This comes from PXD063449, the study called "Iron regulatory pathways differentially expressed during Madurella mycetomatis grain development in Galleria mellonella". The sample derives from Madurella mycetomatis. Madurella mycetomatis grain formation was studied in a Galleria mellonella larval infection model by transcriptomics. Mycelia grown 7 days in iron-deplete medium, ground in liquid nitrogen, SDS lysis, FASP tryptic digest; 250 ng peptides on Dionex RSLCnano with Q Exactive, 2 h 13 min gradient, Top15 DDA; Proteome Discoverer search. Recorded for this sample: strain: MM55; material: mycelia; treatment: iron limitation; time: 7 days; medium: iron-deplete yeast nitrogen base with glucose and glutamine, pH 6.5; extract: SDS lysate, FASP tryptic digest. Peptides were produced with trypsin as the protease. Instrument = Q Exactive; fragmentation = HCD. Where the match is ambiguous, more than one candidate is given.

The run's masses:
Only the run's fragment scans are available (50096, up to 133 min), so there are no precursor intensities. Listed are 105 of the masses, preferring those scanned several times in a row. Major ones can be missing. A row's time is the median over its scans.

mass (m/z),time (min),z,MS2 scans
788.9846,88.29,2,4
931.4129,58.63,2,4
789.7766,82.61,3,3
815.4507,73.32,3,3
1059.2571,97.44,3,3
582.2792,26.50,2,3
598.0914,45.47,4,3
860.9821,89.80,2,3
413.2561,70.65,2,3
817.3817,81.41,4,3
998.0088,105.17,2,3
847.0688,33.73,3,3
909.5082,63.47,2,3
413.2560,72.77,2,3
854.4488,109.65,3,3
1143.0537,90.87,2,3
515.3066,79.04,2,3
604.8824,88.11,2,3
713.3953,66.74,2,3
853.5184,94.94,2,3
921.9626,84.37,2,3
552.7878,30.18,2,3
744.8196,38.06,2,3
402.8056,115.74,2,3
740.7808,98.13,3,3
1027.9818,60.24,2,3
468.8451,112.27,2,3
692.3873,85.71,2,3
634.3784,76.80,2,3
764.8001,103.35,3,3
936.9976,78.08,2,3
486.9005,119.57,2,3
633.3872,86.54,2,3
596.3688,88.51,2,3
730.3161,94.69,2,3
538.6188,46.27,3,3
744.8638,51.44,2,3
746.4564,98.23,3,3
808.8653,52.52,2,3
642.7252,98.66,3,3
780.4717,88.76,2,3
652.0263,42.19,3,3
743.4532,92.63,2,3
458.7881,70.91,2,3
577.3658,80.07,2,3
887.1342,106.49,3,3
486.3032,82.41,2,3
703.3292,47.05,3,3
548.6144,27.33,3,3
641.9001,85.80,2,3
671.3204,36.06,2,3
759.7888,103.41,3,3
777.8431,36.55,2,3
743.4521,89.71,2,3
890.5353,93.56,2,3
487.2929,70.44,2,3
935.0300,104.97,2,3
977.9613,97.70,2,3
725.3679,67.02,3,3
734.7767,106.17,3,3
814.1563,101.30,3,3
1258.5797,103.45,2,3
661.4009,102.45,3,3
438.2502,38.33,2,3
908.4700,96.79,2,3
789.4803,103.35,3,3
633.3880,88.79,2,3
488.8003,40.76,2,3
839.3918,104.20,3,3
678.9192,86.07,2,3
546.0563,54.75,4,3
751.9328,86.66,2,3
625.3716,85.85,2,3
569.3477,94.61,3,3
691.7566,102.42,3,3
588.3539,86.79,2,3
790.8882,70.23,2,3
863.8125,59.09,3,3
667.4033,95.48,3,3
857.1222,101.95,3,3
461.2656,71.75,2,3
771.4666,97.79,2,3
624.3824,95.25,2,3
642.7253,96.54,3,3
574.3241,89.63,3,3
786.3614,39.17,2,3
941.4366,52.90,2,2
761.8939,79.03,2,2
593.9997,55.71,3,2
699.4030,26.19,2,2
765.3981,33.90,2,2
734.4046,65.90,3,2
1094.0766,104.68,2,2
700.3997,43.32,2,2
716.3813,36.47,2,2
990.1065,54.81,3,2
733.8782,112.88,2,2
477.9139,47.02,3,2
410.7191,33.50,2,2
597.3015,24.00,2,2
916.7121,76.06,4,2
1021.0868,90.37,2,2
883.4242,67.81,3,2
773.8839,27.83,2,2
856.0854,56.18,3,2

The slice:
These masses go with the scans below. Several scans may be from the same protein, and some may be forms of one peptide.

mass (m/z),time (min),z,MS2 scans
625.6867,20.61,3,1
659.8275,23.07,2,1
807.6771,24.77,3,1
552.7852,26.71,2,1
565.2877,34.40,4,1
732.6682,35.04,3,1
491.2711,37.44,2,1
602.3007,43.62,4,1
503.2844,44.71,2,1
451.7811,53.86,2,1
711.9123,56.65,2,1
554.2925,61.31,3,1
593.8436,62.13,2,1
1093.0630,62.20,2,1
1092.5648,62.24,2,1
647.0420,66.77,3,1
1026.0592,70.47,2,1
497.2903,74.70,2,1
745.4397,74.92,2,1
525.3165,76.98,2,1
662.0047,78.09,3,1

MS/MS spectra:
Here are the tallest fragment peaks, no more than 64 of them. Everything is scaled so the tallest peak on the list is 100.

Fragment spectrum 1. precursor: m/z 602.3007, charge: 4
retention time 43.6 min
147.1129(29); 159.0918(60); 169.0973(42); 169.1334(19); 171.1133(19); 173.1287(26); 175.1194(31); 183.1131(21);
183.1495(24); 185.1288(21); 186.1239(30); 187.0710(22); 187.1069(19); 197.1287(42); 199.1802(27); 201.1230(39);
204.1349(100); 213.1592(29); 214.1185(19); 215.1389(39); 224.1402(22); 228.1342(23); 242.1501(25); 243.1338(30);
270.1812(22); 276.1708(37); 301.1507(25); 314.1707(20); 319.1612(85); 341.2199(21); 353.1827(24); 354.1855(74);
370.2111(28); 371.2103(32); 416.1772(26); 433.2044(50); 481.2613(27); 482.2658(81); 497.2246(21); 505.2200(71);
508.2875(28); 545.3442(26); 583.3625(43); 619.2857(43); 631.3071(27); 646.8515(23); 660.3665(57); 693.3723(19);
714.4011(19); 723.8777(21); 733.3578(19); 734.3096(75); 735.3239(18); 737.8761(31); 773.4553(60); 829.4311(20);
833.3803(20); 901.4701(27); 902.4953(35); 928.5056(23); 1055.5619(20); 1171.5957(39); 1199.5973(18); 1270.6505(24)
Suggested sequence: FKENVDNFQRPVVVDWNN[+0.9840]GK
Match probability: 98%
Source protein: Redox protein fmp46, mitochondrial (MMYC01_203957, A0A175W6V7)
Ions assigned:
147.1129	y1
159.0918	immonium W
186.1239	y2-H2O
187.1069	y2-NH3
204.1349	y2
276.1708	b2
301.1507	b5-NH3²⁺
314.1707	internal VVD
319.1612	y3
416.1772	y4-NH3
433.2044	y4
619.2857	y5
631.3071	b10-NH3²⁺
733.3578	b6
734.3096	y6
737.8761	b12²⁺
833.3803	y7

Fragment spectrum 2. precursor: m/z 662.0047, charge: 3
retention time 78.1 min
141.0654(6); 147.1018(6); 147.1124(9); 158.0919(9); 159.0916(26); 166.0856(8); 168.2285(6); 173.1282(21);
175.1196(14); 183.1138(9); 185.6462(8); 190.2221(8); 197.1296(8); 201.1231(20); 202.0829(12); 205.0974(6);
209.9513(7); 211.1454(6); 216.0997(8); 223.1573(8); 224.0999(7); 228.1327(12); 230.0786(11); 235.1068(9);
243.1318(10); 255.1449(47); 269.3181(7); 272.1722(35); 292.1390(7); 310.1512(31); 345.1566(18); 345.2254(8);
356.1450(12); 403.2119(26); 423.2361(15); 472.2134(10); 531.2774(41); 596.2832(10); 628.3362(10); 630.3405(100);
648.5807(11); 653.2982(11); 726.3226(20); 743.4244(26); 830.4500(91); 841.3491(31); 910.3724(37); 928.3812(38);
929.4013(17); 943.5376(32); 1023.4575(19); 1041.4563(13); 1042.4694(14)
Suggested sequence: ATHLDGMDSLLSIVQMPR
Match probability: 99%
Source protein: Phosphoribosylaminoimidazole carboxylase (MMYC01_205814, A0A175VZ02)
Ions assigned:
158.0919	y1-NH3
173.1282	internal SL-CO
175.1196	y1
183.1138	internal SL-H2O
201.1231	internal SL
228.1327	internal VQ
255.1449	y2-NH3
272.1722	y2
292.1390	b3-H2O
310.1512	b3
403.2119	y3
423.2361	b4
531.2774	y4
630.3405	y5
726.3226	b7
743.4244	y6
830.4500	y7
841.3491	b8
910.3724	b9-H2O
928.3812	b9
943.5376	y8
1023.4575	b10-H2O
1041.4563	b10

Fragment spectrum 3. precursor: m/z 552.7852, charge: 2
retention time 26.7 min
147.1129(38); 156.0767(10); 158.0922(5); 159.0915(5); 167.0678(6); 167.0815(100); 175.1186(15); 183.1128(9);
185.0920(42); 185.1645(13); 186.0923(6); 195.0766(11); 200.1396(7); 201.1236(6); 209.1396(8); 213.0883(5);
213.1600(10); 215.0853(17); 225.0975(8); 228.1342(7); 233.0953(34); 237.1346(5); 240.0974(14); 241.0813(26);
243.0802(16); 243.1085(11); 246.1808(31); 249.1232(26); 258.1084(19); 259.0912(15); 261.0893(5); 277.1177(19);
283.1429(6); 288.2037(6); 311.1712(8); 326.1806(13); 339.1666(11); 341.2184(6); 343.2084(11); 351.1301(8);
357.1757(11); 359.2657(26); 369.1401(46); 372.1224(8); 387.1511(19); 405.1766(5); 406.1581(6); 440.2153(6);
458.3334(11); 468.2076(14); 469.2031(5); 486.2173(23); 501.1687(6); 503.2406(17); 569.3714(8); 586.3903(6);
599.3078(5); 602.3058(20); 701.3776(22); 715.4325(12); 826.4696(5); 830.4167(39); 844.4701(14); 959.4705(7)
Suggested sequence: EMEEQVIVK
Match probability: 99%
Source protein: Phosphoribosylaminoimidazole carboxylase (MMYC01_205814, A0A175VZ02)
Ions assigned:
147.1129	y1
233.0953	a2
243.0802	b2-H2O
246.1808	y2
261.0893	b2
339.1666	internal EQV-H2O
341.2184	internal QVI
357.1757	internal EQV
359.2657	y3
369.1401	internal EEQ-H2O
372.1224	b3-H2O
387.1511	internal EEQ
458.3334	y4
486.2173	internal EEQV
501.1687	b4-H2O
569.3714	y5-NH3
586.3903	y5
715.4325	y6
826.4696	y7-H2O
844.4701	y7
Another precursor seems to contribute: FEEVVC[+57.0215]PAR/2 at m/z 553.77, with y1 175.1186, b2 277.1177, y3 343.2084, b3 406.1581, y4 503.2406, y5 602.3058, y6 701.3776, y7 830.4167

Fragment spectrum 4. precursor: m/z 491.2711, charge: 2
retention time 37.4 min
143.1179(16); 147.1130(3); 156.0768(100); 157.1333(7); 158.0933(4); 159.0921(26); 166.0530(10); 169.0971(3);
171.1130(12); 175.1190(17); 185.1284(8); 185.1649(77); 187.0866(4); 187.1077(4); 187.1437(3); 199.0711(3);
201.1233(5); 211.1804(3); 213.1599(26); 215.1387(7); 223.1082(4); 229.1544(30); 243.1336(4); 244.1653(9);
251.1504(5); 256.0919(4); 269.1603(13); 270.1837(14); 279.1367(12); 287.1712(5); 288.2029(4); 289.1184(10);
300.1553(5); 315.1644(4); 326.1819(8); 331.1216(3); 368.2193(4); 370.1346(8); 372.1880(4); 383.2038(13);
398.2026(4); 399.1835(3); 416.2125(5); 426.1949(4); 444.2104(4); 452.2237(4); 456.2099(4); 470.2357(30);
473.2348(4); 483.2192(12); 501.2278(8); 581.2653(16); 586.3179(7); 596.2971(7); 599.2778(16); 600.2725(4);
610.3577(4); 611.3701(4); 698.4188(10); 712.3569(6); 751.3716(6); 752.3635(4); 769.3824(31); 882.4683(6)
Suggested sequence: VVALDEAHK
Match probability: 40%
Source protein: Uncharacterized protein (MMYC01_204026, A0A175W536), if the peptide is right
Ions assigned:
147.1130	y1
270.1837	b3
581.2653	y5-H2O
599.2778	y5
712.3569	y6
882.4683	y8

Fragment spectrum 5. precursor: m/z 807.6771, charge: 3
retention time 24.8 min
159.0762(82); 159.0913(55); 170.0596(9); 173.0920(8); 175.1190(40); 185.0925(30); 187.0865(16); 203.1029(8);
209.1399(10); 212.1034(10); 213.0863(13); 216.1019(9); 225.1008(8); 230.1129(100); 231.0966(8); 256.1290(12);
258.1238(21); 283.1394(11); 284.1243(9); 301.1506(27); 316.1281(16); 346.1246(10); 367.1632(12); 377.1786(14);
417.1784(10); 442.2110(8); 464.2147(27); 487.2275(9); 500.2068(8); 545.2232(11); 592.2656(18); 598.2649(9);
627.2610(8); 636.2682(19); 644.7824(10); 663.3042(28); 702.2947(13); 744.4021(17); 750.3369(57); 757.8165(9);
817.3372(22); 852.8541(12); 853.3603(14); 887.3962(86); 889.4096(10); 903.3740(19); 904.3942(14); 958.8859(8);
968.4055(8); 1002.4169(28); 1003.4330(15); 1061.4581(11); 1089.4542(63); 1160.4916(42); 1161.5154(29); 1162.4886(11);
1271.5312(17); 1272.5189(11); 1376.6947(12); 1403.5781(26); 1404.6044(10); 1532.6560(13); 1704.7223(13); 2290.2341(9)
Suggested sequence: SAAAWETATEDQASDHSAQSSDR
Match probability: 99%
Source protein: Redox protein fmp46, mitochondrial (MMYC01_203957, A0A175W6V7)
Ions assigned:
159.0762	b2
159.0913	immonium W
173.0920	internal TA
175.1190	y1
203.1029	internal ET-CO
212.1034	b3-H2O
213.0863	internal ET-H2O
230.1129	b3
231.0966	internal ET
258.1238	internal AW
283.1394	b4-H2O
301.1506	b4
316.1281	internal WE
346.1246	internal TED
367.1632	y7-NH3²⁺
377.1786	y3
417.1784	internal WET
464.2147	y4
487.2275	b5
545.2232	y10²⁺
592.2656	y5
598.2649	b6-H2O
636.2682	y12-NH3²⁺
644.7824	y12²⁺
663.3042	y6
702.2947	y13²⁺
750.3369	y7
757.8165	y14-H2O²⁺
817.3372	y15²⁺
852.8541	y16²⁺
853.3603	y16²⁺ M+1
887.3962	y8
889.4096	b9
903.3740	y17²⁺
958.8859	y18-H2O²⁺
1002.4169	y9
1089.4542	y10
1160.4916	y11
1271.5312	y12-NH3
1403.5781	y13
1704.7223	y16

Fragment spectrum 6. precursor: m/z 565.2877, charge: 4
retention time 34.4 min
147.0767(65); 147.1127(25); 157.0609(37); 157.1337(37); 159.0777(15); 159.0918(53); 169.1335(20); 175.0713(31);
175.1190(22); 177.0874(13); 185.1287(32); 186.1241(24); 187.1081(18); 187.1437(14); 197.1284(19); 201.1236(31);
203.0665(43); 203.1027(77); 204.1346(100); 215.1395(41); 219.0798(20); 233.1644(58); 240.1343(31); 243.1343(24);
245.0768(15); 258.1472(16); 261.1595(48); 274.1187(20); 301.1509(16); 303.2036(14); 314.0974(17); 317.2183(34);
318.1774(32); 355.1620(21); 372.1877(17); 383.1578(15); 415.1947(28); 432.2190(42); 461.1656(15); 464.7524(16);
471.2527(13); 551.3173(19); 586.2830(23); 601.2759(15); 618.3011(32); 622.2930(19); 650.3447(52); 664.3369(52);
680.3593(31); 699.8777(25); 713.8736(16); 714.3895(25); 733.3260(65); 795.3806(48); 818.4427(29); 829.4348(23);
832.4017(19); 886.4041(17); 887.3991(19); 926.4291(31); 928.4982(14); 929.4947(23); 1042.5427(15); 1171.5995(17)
Suggested sequence: KENVDNFQRPVVVDWNNGK
Match probability: 99%
Source protein: Redox protein fmp46, mitochondrial (MMYC01_203957, A0A175W6V7)
Ions assigned:
147.1127	y1
159.0918	immonium W
186.1241	y2-H2O
187.1081	y2-NH3
204.1346	y2
240.1343	b2-H2O
258.1472	b2
301.1509	y3-NH3
318.1774	y3
355.1620	b3-NH3
372.1877	b3
415.1947	y4-NH3
432.2190	y4
471.2527	b4
586.2830	b5
601.2759	y5-NH3
618.3011	y5
664.3369	b11²⁺
713.8736	b12²⁺
733.3260	y6
832.4017	y7

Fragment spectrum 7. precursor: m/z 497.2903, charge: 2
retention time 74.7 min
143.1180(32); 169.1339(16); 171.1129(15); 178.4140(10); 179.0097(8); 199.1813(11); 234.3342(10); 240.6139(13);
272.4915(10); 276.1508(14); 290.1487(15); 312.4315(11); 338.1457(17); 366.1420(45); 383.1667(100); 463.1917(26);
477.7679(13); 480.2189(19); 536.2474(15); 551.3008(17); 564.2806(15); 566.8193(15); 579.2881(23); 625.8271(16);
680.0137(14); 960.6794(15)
Suggested sequence: PGGGNPVIGLL
Match probability: 70%
Source protein: Phosphoribosylaminoimidazole carboxylase (MMYC01_205814, A0A175VZ02), if the peptide is right
Ions assigned:
143.1180	internal IG-CO
171.1129	internal IG
366.1420	b5-NH3
383.1667	b5
463.1917	b6-NH3
480.2189	b6
579.2881	b7

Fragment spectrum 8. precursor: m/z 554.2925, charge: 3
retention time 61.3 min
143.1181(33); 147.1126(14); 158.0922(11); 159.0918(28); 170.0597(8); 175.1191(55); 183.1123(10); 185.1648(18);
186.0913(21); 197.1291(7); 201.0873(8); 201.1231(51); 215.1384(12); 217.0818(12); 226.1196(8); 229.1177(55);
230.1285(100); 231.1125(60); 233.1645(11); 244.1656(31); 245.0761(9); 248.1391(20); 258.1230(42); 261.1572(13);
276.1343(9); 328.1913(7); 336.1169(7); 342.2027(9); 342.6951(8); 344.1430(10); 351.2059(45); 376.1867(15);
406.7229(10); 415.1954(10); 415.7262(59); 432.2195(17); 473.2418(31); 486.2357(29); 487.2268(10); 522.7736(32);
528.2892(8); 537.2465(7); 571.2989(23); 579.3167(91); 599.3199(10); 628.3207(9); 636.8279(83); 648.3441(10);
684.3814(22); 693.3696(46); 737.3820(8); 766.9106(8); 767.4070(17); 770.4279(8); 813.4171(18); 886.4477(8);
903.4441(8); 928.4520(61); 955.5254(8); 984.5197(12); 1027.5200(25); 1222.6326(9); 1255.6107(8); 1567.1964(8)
Suggested sequence: QFIDLVDEIRQER
Match probability: 99%
Source protein: Phosphoribosylaminoimidazole carboxylase (MMYC01_205814, A0A175VZ02)
Ions assigned:
158.0922	y1-NH3
175.1191	y1
201.1231	internal ID-CO
217.0818	internal DE-CO
229.1177	internal ID
233.1645	internal FI-CO
245.0761	internal DE
248.1391	a2
258.1230	b2-H2O
261.1572	internal FI
276.1343	b2
342.2027	y5-H2O²⁺
342.6951	y5-NH3²⁺
344.1430	internal VDE
351.2059	y5²⁺
376.1867	internal FID
406.7229	y6-H2O²⁺
415.1954	y3-NH3
415.7262	y6²⁺
432.2195	y3
473.2418	y7²⁺
486.2357	b4-H2O
522.7736	y8²⁺
571.2989	y4-NH3
579.3167	y9²⁺
599.3199	b5-H2O
628.3207	y10-NH3²⁺
636.8279	y10²⁺
684.3814	y5-NH3
693.3696	y11²⁺
766.9106	y12²⁺
813.4171	b7-H2O
928.4520	y7-NH3
1027.5200	y8-NH3
1255.6107	y10-NH3

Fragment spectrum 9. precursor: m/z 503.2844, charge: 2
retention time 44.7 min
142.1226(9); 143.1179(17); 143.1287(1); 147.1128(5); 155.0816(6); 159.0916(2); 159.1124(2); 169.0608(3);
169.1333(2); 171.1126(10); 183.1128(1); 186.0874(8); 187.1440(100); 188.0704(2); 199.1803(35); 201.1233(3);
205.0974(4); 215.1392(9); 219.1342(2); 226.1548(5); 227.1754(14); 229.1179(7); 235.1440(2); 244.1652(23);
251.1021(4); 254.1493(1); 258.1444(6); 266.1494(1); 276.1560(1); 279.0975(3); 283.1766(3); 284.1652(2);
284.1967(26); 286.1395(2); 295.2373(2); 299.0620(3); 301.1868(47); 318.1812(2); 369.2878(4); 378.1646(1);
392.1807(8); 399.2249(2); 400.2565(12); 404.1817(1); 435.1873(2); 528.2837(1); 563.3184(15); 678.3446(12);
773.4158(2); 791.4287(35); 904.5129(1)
Suggested sequence: TILDYVGPK
Match probability: 99%
Source protein: Redox protein fmp46, mitochondrial (MMYC01_203957, A0A175W6V7)
Ions assigned:
147.1128	y1
155.0816	internal GP
187.1440	a2
199.1803	internal IL-CO
201.1233	internal LD-CO
215.1392	b2
226.1548	y2-H2O
227.1754	internal IL
229.1179	internal LD
244.1652	y2
251.1021	internal DY-CO
254.1493	internal VGP
279.0975	internal DY
283.1766	y3-H2O
301.1868	y3
378.1646	internal DYV
392.1807	internal LDY
400.2565	y4
435.1873	internal DYVG
563.3184	y5
678.3446	y6
773.4158	y7-H2O
791.4287	y7
904.5129	y8

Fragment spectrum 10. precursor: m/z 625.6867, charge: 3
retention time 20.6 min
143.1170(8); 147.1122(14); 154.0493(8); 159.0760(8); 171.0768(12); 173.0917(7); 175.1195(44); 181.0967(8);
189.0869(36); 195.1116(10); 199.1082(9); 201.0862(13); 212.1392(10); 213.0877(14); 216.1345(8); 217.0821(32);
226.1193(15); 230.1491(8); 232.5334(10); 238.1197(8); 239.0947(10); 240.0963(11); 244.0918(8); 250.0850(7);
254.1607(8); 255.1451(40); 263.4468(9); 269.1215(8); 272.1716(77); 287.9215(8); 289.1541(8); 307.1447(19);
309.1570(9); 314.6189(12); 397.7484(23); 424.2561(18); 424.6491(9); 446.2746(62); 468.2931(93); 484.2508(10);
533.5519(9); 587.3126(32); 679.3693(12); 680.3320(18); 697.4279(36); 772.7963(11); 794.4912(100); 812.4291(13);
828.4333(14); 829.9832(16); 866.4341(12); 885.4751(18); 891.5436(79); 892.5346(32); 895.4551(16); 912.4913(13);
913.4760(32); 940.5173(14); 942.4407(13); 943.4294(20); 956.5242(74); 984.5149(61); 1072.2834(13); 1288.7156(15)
Suggested sequence: SETLRPQTAPPTKPVPR
Match probability: 99%
Source protein: Phosphoribosylaminoimidazole carboxylase (MMYC01_205814, A0A175VZ02)
Ions assigned:
173.0917	internal TA
175.1195	y1
181.0967	internal PT-H2O
189.0869	a2
195.1116	internal PP
199.1082	internal PT
212.1392	internal TK-H2O
217.0821	b2
226.1193	internal PQ
230.1491	internal TK
254.1607	y2-H2O
255.1451	y2-NH3
272.1716	y2
397.7484	y7²⁺
424.2561	internal PPTK
446.2746	y8²⁺
468.2931	y4
484.2508	b9-NH3²⁺
587.3126	b5
697.4279	y6
794.4912	y7
812.4291	b7
829.9832	y15²⁺
885.4751	a8
891.5436	y8
895.4551	b8-H2O
913.4760	b8
984.5149	b9

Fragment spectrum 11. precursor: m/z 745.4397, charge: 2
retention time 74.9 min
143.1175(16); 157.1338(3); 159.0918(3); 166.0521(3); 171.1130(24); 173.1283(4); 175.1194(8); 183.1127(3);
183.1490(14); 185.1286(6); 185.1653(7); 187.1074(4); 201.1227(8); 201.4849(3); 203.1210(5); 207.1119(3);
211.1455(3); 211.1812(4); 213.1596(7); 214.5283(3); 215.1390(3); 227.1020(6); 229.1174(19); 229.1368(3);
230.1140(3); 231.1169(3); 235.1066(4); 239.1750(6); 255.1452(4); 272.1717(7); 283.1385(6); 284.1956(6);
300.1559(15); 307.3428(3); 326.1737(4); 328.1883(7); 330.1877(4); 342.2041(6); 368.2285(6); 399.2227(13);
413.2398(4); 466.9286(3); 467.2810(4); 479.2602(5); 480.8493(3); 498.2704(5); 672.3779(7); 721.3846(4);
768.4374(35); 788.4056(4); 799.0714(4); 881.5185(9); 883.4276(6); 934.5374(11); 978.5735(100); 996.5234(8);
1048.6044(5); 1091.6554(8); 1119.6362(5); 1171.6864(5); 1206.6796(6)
Suggested sequence: AVLDLPIPANLTPR
Match probability: 99%
Source protein: Phosphoribosylaminoimidazole carboxylase (MMYC01_205814, A0A175VZ02)
Ions assigned:
143.1175	a2
171.1130	b2
175.1194	y1
183.1490	internal LP-CO
185.1653	internal VL-CO
201.1227	internal LD-CO
211.1455	internal LP
213.1596	internal VL
215.1390	internal LT
229.1174	internal LD
255.1452	y2-NH3
272.1717	y2
283.1385	internal PAN
284.1956	b3
326.1737	internal DLP
328.1883	internal VLD
342.2041	internal LDL
399.2227	b4
768.4374	y7
881.5185	y8
978.5735	y9
1091.6554	y10
1206.6796	y11

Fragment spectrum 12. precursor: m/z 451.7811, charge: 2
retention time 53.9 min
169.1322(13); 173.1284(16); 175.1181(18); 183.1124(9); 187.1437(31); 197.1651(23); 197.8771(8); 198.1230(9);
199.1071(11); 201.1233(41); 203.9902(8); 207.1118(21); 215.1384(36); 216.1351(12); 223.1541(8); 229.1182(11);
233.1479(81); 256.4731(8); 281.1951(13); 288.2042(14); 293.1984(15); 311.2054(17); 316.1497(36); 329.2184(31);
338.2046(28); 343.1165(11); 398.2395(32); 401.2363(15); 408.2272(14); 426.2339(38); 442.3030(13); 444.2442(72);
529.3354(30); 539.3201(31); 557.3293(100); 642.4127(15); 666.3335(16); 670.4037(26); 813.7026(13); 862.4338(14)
Suggested sequence: KSLDIITL
Match probability: 95%
Source protein: Redox protein fmp46, mitochondrial (MMYC01_203957, A0A175W6V7)
Ions assigned:
173.1284	internal SL-CO
183.1124	internal SL-H2O
198.1230	b2-H2O
199.1071	b2-NH3
201.1233	internal SL
215.1384	y2-H2O
216.1351	b2
229.1182	internal LD
233.1479	y2
311.2054	b3-H2O
316.1497	internal SLD
329.2184	b3
426.2339	b4-H2O
444.2442	b4
529.3354	a5
539.3201	b5-H2O
557.3293	b5
670.4037	b6

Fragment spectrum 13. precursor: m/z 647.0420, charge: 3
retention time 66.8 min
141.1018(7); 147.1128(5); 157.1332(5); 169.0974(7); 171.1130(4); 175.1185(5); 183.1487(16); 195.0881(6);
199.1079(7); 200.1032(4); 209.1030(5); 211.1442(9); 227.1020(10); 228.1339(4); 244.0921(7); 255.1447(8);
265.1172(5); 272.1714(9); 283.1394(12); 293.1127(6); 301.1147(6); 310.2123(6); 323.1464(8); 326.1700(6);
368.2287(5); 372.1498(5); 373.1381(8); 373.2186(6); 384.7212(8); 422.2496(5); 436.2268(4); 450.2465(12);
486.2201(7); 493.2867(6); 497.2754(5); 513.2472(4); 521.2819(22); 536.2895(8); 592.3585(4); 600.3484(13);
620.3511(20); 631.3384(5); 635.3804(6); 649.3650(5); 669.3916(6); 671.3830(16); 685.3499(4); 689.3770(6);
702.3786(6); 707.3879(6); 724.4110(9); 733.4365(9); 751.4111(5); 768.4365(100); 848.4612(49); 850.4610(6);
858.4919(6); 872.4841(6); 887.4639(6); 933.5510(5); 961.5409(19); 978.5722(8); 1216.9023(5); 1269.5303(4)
Against scan 11, the neutral mass is about 449.24 Da heavier. Shared peaks include that scan's y1, y2, y7 and y9. Shifted by that mass: scan 11's b2 to 620.3511 (b6 here), b3 to 733.4365 (b7 here), b4 to 848.4612 (b8 here).
Suggested sequence: AQIHAVLDLPIPANLTPR
Match probability: 99%
Source protein: Phosphoribosylaminoimidazole carboxylase (MMYC01_205814, A0A175VZ02)
Ions assigned:
141.1018	internal PA-CO
169.0974	internal PA
171.1130	internal AV
175.1185	y1
183.1487	internal LP-CO
199.1079	internal TP
200.1032	b2
209.1030	internal HA
211.1442	internal LP
228.1339	internal NL
255.1447	y2-NH3
272.1714	y2
283.1394	internal PAN
326.1700	internal DLP
373.2186	y3
384.7212	y7²⁺
422.2496	a4
450.2465	b4
493.2867	a5
521.2819	b5
592.3585	a6
600.3484	y5
620.3511	b6
671.3830	y6
733.4365	b7
751.4111	y7-NH3
768.4365	y7
848.4612	b8
933.5510	a9
961.5409	b9
978.5722	y9

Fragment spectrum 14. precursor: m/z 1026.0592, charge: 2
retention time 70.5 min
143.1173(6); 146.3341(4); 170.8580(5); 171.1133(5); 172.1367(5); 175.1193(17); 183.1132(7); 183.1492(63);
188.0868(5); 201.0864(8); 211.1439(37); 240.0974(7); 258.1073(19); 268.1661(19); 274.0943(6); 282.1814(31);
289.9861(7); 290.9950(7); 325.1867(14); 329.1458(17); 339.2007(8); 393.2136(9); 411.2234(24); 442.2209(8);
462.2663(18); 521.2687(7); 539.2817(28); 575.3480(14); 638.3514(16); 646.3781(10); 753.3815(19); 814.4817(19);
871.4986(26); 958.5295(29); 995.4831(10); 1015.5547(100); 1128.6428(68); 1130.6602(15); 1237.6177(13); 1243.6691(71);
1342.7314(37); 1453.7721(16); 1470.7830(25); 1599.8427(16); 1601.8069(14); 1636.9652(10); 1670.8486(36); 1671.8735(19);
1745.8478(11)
Suggested sequence: GIPIAEQVDIGSGPAALSSLR
Match probability: 99%
Source protein: Phosphoribosylaminoimidazole carboxylase (MMYC01_205814, A0A175VZ02)
Ions assigned:
143.1173	a2
171.1133	b2
175.1193	y1
183.1492	internal IP-CO
201.0864	internal AE
211.1439	internal IP
240.0974	internal EQ-H2O
258.1073	internal EQ
268.1661	b3
282.1814	internal PIA
329.1458	internal AEQ
411.2234	internal PIAE
462.2663	y4
539.2817	internal PIAEQ
575.3480	y5
638.3514	internal PIAEQV
646.3781	y6
814.4817	y8
871.4986	y9
958.5295	y10
1015.5547	y11
1128.6428	y12
1237.6177	b13
1243.6691	y13
1342.7314	y14
1453.7721	y15-NH3
1470.7830	y15
1599.8427	y16
1670.8486	y17

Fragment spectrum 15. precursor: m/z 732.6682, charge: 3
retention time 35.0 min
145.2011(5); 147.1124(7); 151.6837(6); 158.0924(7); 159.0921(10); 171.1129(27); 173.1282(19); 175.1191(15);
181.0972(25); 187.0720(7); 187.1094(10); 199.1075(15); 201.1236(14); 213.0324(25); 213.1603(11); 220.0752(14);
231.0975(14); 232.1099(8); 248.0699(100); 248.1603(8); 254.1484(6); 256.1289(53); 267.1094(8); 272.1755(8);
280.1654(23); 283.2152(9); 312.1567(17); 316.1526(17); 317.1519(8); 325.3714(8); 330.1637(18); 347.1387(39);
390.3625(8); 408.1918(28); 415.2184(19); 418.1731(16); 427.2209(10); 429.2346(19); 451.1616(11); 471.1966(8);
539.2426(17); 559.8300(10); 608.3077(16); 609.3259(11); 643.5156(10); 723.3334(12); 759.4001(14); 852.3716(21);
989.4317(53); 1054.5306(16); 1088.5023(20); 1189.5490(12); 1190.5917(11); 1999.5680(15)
Suggested sequence: SC[+57.0215]VAYPTVETVHEDSIC[+57.0215]TK
Match probability: 99%
Source protein: Phosphoribosylaminoimidazole carboxylase (MMYC01_205814, A0A175VZ02)
Ions assigned:
147.1124	y1
220.0752	a2
248.0699	b2
248.1603	y2
312.1567	internal TVE-H2O
316.1526	internal DSI
330.1637	internal TVE
347.1387	b3
408.1918	y3
418.1731	b4
427.2209	internal PTVE
429.2346	internal VETV
608.3077	y5
723.3334	y6
852.3716	y7
989.4317	y8
1088.5023	y9
1189.5490	y10

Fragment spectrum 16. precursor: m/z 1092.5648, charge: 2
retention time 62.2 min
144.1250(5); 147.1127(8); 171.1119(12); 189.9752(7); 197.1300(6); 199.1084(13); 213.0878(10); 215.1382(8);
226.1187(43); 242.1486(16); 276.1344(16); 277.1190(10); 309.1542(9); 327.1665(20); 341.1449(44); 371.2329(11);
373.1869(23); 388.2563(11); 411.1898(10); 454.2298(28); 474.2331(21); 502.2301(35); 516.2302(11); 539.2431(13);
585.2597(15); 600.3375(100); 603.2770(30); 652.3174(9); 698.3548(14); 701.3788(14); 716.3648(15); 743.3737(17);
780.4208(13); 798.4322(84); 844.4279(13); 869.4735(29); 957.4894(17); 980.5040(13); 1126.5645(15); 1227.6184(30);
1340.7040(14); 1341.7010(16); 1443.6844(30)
Suggested sequence: TPQFELQITEQAPTPDQLK
Match probability: 99%
Source protein: Redox protein fmp46, mitochondrial (MMYC01_203957, A0A175W6V7)
Ions assigned:
147.1127	y1
171.1119	a2
197.1300	internal IT-H2O
199.1084	b2
213.0878	internal PD
215.1382	internal IT
226.1187	internal PQ
242.1486	internal LQ
276.1344	internal QF
277.1190	internal FE
309.1542	b3-H2O
327.1665	b3
341.1449	internal PDQ
371.2329	y3-NH3
373.1869	internal PQF
388.2563	y3
411.1898	internal PTPD
454.2298	internal PDQL
474.2331	b4
502.2301	internal PQFE
539.2431	internal PTPDQ
585.2597	b5-H2O
600.3375	y5
603.2770	b5
698.3548	b6-H2O
701.3788	y6
716.3648	b6
743.3737	internal PQFELQ
780.4208	y7-H2O
798.4322	y7
844.4279	b7
869.4735	y8
957.4894	b8
980.5040	y9-NH3
1126.5645	y10
1227.6184	y11
1340.7040	y12
1341.7010	y12 M+1

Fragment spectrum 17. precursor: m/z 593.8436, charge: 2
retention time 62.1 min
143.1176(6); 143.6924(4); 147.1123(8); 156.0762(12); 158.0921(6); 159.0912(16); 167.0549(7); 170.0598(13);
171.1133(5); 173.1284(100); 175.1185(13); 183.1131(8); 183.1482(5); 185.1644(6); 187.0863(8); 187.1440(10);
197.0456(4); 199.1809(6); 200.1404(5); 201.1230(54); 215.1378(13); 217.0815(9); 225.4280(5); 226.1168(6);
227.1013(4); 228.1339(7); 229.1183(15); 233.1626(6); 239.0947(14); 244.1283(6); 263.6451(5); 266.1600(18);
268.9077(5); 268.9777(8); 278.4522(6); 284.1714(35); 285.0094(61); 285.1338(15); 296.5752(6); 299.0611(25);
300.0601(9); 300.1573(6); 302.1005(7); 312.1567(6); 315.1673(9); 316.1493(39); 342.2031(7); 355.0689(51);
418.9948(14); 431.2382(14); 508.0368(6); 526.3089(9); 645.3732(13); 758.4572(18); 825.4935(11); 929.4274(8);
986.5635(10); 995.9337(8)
Suggested sequence: SLDIITLFHK
Match probability: 99%
Source protein: Redox protein fmp46, mitochondrial (MMYC01_203957, A0A175W6V7)
Ions assigned:
147.1123	y1
173.1284	a2
183.1131	b2-H2O
201.1230	b2
266.1600	y2-H2O
284.1714	y2
316.1493	b3
342.2031	internal LDI
431.2382	y3
526.3089	y4-H2O
645.3732	y5
758.4572	y6
986.5635	y8

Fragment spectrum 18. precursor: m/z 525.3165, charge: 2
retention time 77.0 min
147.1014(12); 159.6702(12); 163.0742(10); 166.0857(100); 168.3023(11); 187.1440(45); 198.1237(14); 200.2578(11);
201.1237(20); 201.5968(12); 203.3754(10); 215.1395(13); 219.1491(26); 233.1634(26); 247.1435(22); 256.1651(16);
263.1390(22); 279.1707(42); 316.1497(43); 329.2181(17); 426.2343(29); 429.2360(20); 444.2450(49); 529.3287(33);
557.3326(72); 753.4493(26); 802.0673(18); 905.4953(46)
Against scan 12, this peptide measures about 147.07 Da heavier. The peaks in common include scan 12's b3, b4 and b5.
Suggested sequence: KSLDIITLF
Match probability: 99%
Source protein: Redox protein fmp46, mitochondrial (MMYC01_203957, A0A175W6V7)
Ions assigned:
166.0857	y1
187.1440	internal IT-CO
198.1237	b2-H2O
201.1237	internal SL
215.1395	internal IT
279.1707	y2
316.1497	internal SLD
329.2181	b3
426.2343	b4-H2O
429.2360	internal SLDI
444.2450	b4
557.3326	b5
753.4493	b7-H2O

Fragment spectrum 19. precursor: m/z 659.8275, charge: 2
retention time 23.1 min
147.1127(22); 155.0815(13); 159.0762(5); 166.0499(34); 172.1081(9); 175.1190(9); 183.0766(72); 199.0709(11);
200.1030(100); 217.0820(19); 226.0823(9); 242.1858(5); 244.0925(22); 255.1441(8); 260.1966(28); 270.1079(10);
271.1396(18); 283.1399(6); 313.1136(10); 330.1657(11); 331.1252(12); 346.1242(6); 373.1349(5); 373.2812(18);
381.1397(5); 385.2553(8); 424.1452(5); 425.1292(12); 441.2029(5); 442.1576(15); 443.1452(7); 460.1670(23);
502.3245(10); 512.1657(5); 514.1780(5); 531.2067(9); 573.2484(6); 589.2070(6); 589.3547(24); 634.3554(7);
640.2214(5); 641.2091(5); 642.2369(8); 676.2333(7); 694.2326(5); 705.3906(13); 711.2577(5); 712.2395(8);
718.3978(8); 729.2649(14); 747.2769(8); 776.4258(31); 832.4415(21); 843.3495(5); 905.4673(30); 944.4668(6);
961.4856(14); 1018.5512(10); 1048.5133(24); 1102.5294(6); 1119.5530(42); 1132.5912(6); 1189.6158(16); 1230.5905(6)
Suggested sequence: AQASENESEILK
Match probability: 99%
Source protein: Redox protein fmp46, mitochondrial (MMYC01_203957, A0A175W6V7)
Ions assigned:
147.1127	y1
159.0762	internal AS
172.1081	a2
183.0766	b2-NH3
199.0709	internal SE-H2O
200.1030	b2
217.0820	internal SE
226.0823	internal EN-H2O
242.1858	y2-H2O
244.0925	internal EN
260.1966	y2
271.1396	b3
313.1136	internal SEN-H2O
330.1657	internal SEI
331.1252	internal SEN
346.1242	internal ESE
373.1349	internal ENE
373.2812	y3
460.1670	internal SENE
502.3245	y4
589.3547	y5
718.3978	y6
832.4415	y7
961.4856	y8
1048.5133	y9
1102.5294	y10-NH3
1119.5530	y10
1230.5905	y11-NH3
Another precursor seems to contribute: KGNLEAATSALSR/2 at m/z 659.36, with y1 175.1190, y6 634.3554, y7 705.3906, y8 776.4258, y9 905.4673, y10 1018.5512, y11 1132.5912, y12 1189.6158

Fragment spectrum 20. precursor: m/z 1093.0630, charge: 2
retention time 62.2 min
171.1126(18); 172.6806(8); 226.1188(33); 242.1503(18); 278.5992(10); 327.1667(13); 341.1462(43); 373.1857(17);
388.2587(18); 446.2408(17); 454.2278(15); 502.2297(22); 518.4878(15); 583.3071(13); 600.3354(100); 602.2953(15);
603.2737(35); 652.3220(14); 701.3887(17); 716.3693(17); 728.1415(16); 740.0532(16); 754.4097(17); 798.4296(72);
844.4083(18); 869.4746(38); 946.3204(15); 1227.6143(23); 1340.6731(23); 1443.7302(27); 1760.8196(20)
Suggested sequence: TPQFELQITEQAPTPDQLK via the M+1 peak
Match probability: 99%
Source protein: Redox protein fmp46, mitochondrial (MMYC01_203957, A0A175W6V7)
Ions assigned:
171.1126	a2
226.1188	internal PQ
242.1503	internal LQ
327.1667	b3
341.1462	internal PDQ
373.1857	internal PQF
388.2587	y3
454.2278	internal PDQL
502.2297	internal PQFE
583.3071	y5-NH3
600.3354	y5
603.2737	b5
701.3887	y6
716.3693	b6
798.4296	y7
844.4083	b7
869.4746	y8
1227.6143	y11

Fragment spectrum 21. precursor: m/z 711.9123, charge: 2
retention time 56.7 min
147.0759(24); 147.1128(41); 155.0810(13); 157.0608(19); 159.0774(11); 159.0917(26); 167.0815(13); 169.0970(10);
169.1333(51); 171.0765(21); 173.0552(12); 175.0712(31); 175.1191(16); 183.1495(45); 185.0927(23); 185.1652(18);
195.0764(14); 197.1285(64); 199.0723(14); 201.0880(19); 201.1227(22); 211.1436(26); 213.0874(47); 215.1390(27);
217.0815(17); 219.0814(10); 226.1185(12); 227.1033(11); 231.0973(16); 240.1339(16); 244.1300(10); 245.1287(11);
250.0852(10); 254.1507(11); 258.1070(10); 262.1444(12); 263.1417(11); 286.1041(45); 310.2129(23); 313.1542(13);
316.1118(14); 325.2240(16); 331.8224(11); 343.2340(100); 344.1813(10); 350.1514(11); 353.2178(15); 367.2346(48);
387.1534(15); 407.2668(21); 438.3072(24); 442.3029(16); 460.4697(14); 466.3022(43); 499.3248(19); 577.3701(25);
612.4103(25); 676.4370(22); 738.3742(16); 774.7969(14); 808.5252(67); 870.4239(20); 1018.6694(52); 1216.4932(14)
Suggested sequence: SSETPLPVIGVPVK
Match probability: 99%
Source protein: Phosphoribosylaminoimidazole carboxylase (MMYC01_205814, A0A175VZ02)
Ions assigned:
147.0759	a2
147.1128	y1
157.0608	b2-H2O
175.0712	b2
254.1507	internal GVP
286.1041	b3-H2O
310.2129	internal LPV
325.2240	y3-H2O
343.2340	y3
353.2178	internal GVPV
367.2346	internal PVIG
387.1534	b4-H2O
407.2668	internal PLPV
442.3029	y4
466.3022	internal PVIGV
499.3248	y5
577.3701	internal PLPVIG
612.4103	y6
808.5252	y8
1018.6694	y10

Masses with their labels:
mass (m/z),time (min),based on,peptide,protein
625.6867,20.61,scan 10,SETLRPQTAPPTKPVPR,Phosphoribosylaminoimidazole carboxylase (A0A175VZ02)
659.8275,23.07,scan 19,AQASENESEILK,"Redox protein fmp46, mitochondrial (A0A175W6V7)"
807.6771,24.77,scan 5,SAAAWETATEDQASDHSAQSSDR,"Redox protein fmp46, mitochondrial (A0A175W6V7)"
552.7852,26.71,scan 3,EMEEQVIVK,Phosphoribosylaminoimidazole carboxylase (A0A175VZ02)
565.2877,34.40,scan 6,KENVDNFQRPVVVDWNNGK,"Redox protein fmp46, mitochondrial (A0A175W6V7)"
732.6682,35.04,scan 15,SC[+57.0215]VAYPTVETVHEDSIC[+57.0215]TK,Phosphoribosylaminoimidazole carboxylase (A0A175VZ02)
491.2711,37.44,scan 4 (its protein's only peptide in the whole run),VVALDEAHK (only a guess),"Uncharacterized protein (A0A175W536), if the peptide is right (rests on one peptide)"
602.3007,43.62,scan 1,FKENVDNFQRPVVVDWNN[+0.9840]GK,"Redox protein fmp46, mitochondrial (A0A175W6V7)"
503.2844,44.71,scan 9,TILDYVGPK,"Redox protein fmp46, mitochondrial (A0A175W6V7)"
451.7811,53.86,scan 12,KSLDIITL,"Redox protein fmp46, mitochondrial (A0A175W6V7)"
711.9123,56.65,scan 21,SSETPLPVIGVPVK,Phosphoribosylaminoimidazole carboxylase (A0A175VZ02)
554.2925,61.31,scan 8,QFIDLVDEIRQER,Phosphoribosylaminoimidazole carboxylase (A0A175VZ02)
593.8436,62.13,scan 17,SLDIITLFHK,"Redox protein fmp46, mitochondrial (A0A175W6V7)"
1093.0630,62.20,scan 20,TPQFELQITEQAPTPDQLK via the M+1 peak,"Redox protein fmp46, mitochondrial (A0A175W6V7)"
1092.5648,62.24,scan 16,TPQFELQITEQAPTPDQLK,"Redox protein fmp46, mitochondrial (A0A175W6V7)"
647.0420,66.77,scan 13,AQIHAVLDLPIPANLTPR,Phosphoribosylaminoimidazole carboxylase (A0A175VZ02)
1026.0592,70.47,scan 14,GIPIAEQVDIGSGPAALSSLR,Phosphoribosylaminoimidazole carboxylase (A0A175VZ02)
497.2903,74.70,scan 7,PGGGNPVIGLL (uncertain),"Phosphoribosylaminoimidazole carboxylase (A0A175VZ02), if the peptide is right"
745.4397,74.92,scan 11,AVLDLPIPANLTPR,Phosphoribosylaminoimidazole carboxylase (A0A175VZ02)
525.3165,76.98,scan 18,KSLDIITLF,"Redox protein fmp46, mitochondrial (A0A175W6V7)"
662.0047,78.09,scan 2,ATHLDGMDSLLSIVQMPR,Phosphoribosylaminoimidazole carboxylase (A0A175VZ02)

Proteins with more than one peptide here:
- Scans 1, 5, 6, 9, 12, 16, 17, 18, 19 and 20: 9 peptides of Redox protein fmp46, mitochondrial (MMYC01_203957, A0A175W6V7). These scans cover residues 6-16, 33-83 and 102-133 of its 141 residues.
- Scans 2, 3, 8, 10, 11, 13, 14, 15 and 21: 9 peptides of Phosphoribosylaminoimidazole carboxylase (MMYC01_205814, A0A175VZ02). These scans cover residues 134-154, 227-245, 318-335, 405-417, 422-438, 522-553 and 593-601 of its 622 residues. Scan 7 may belong here too.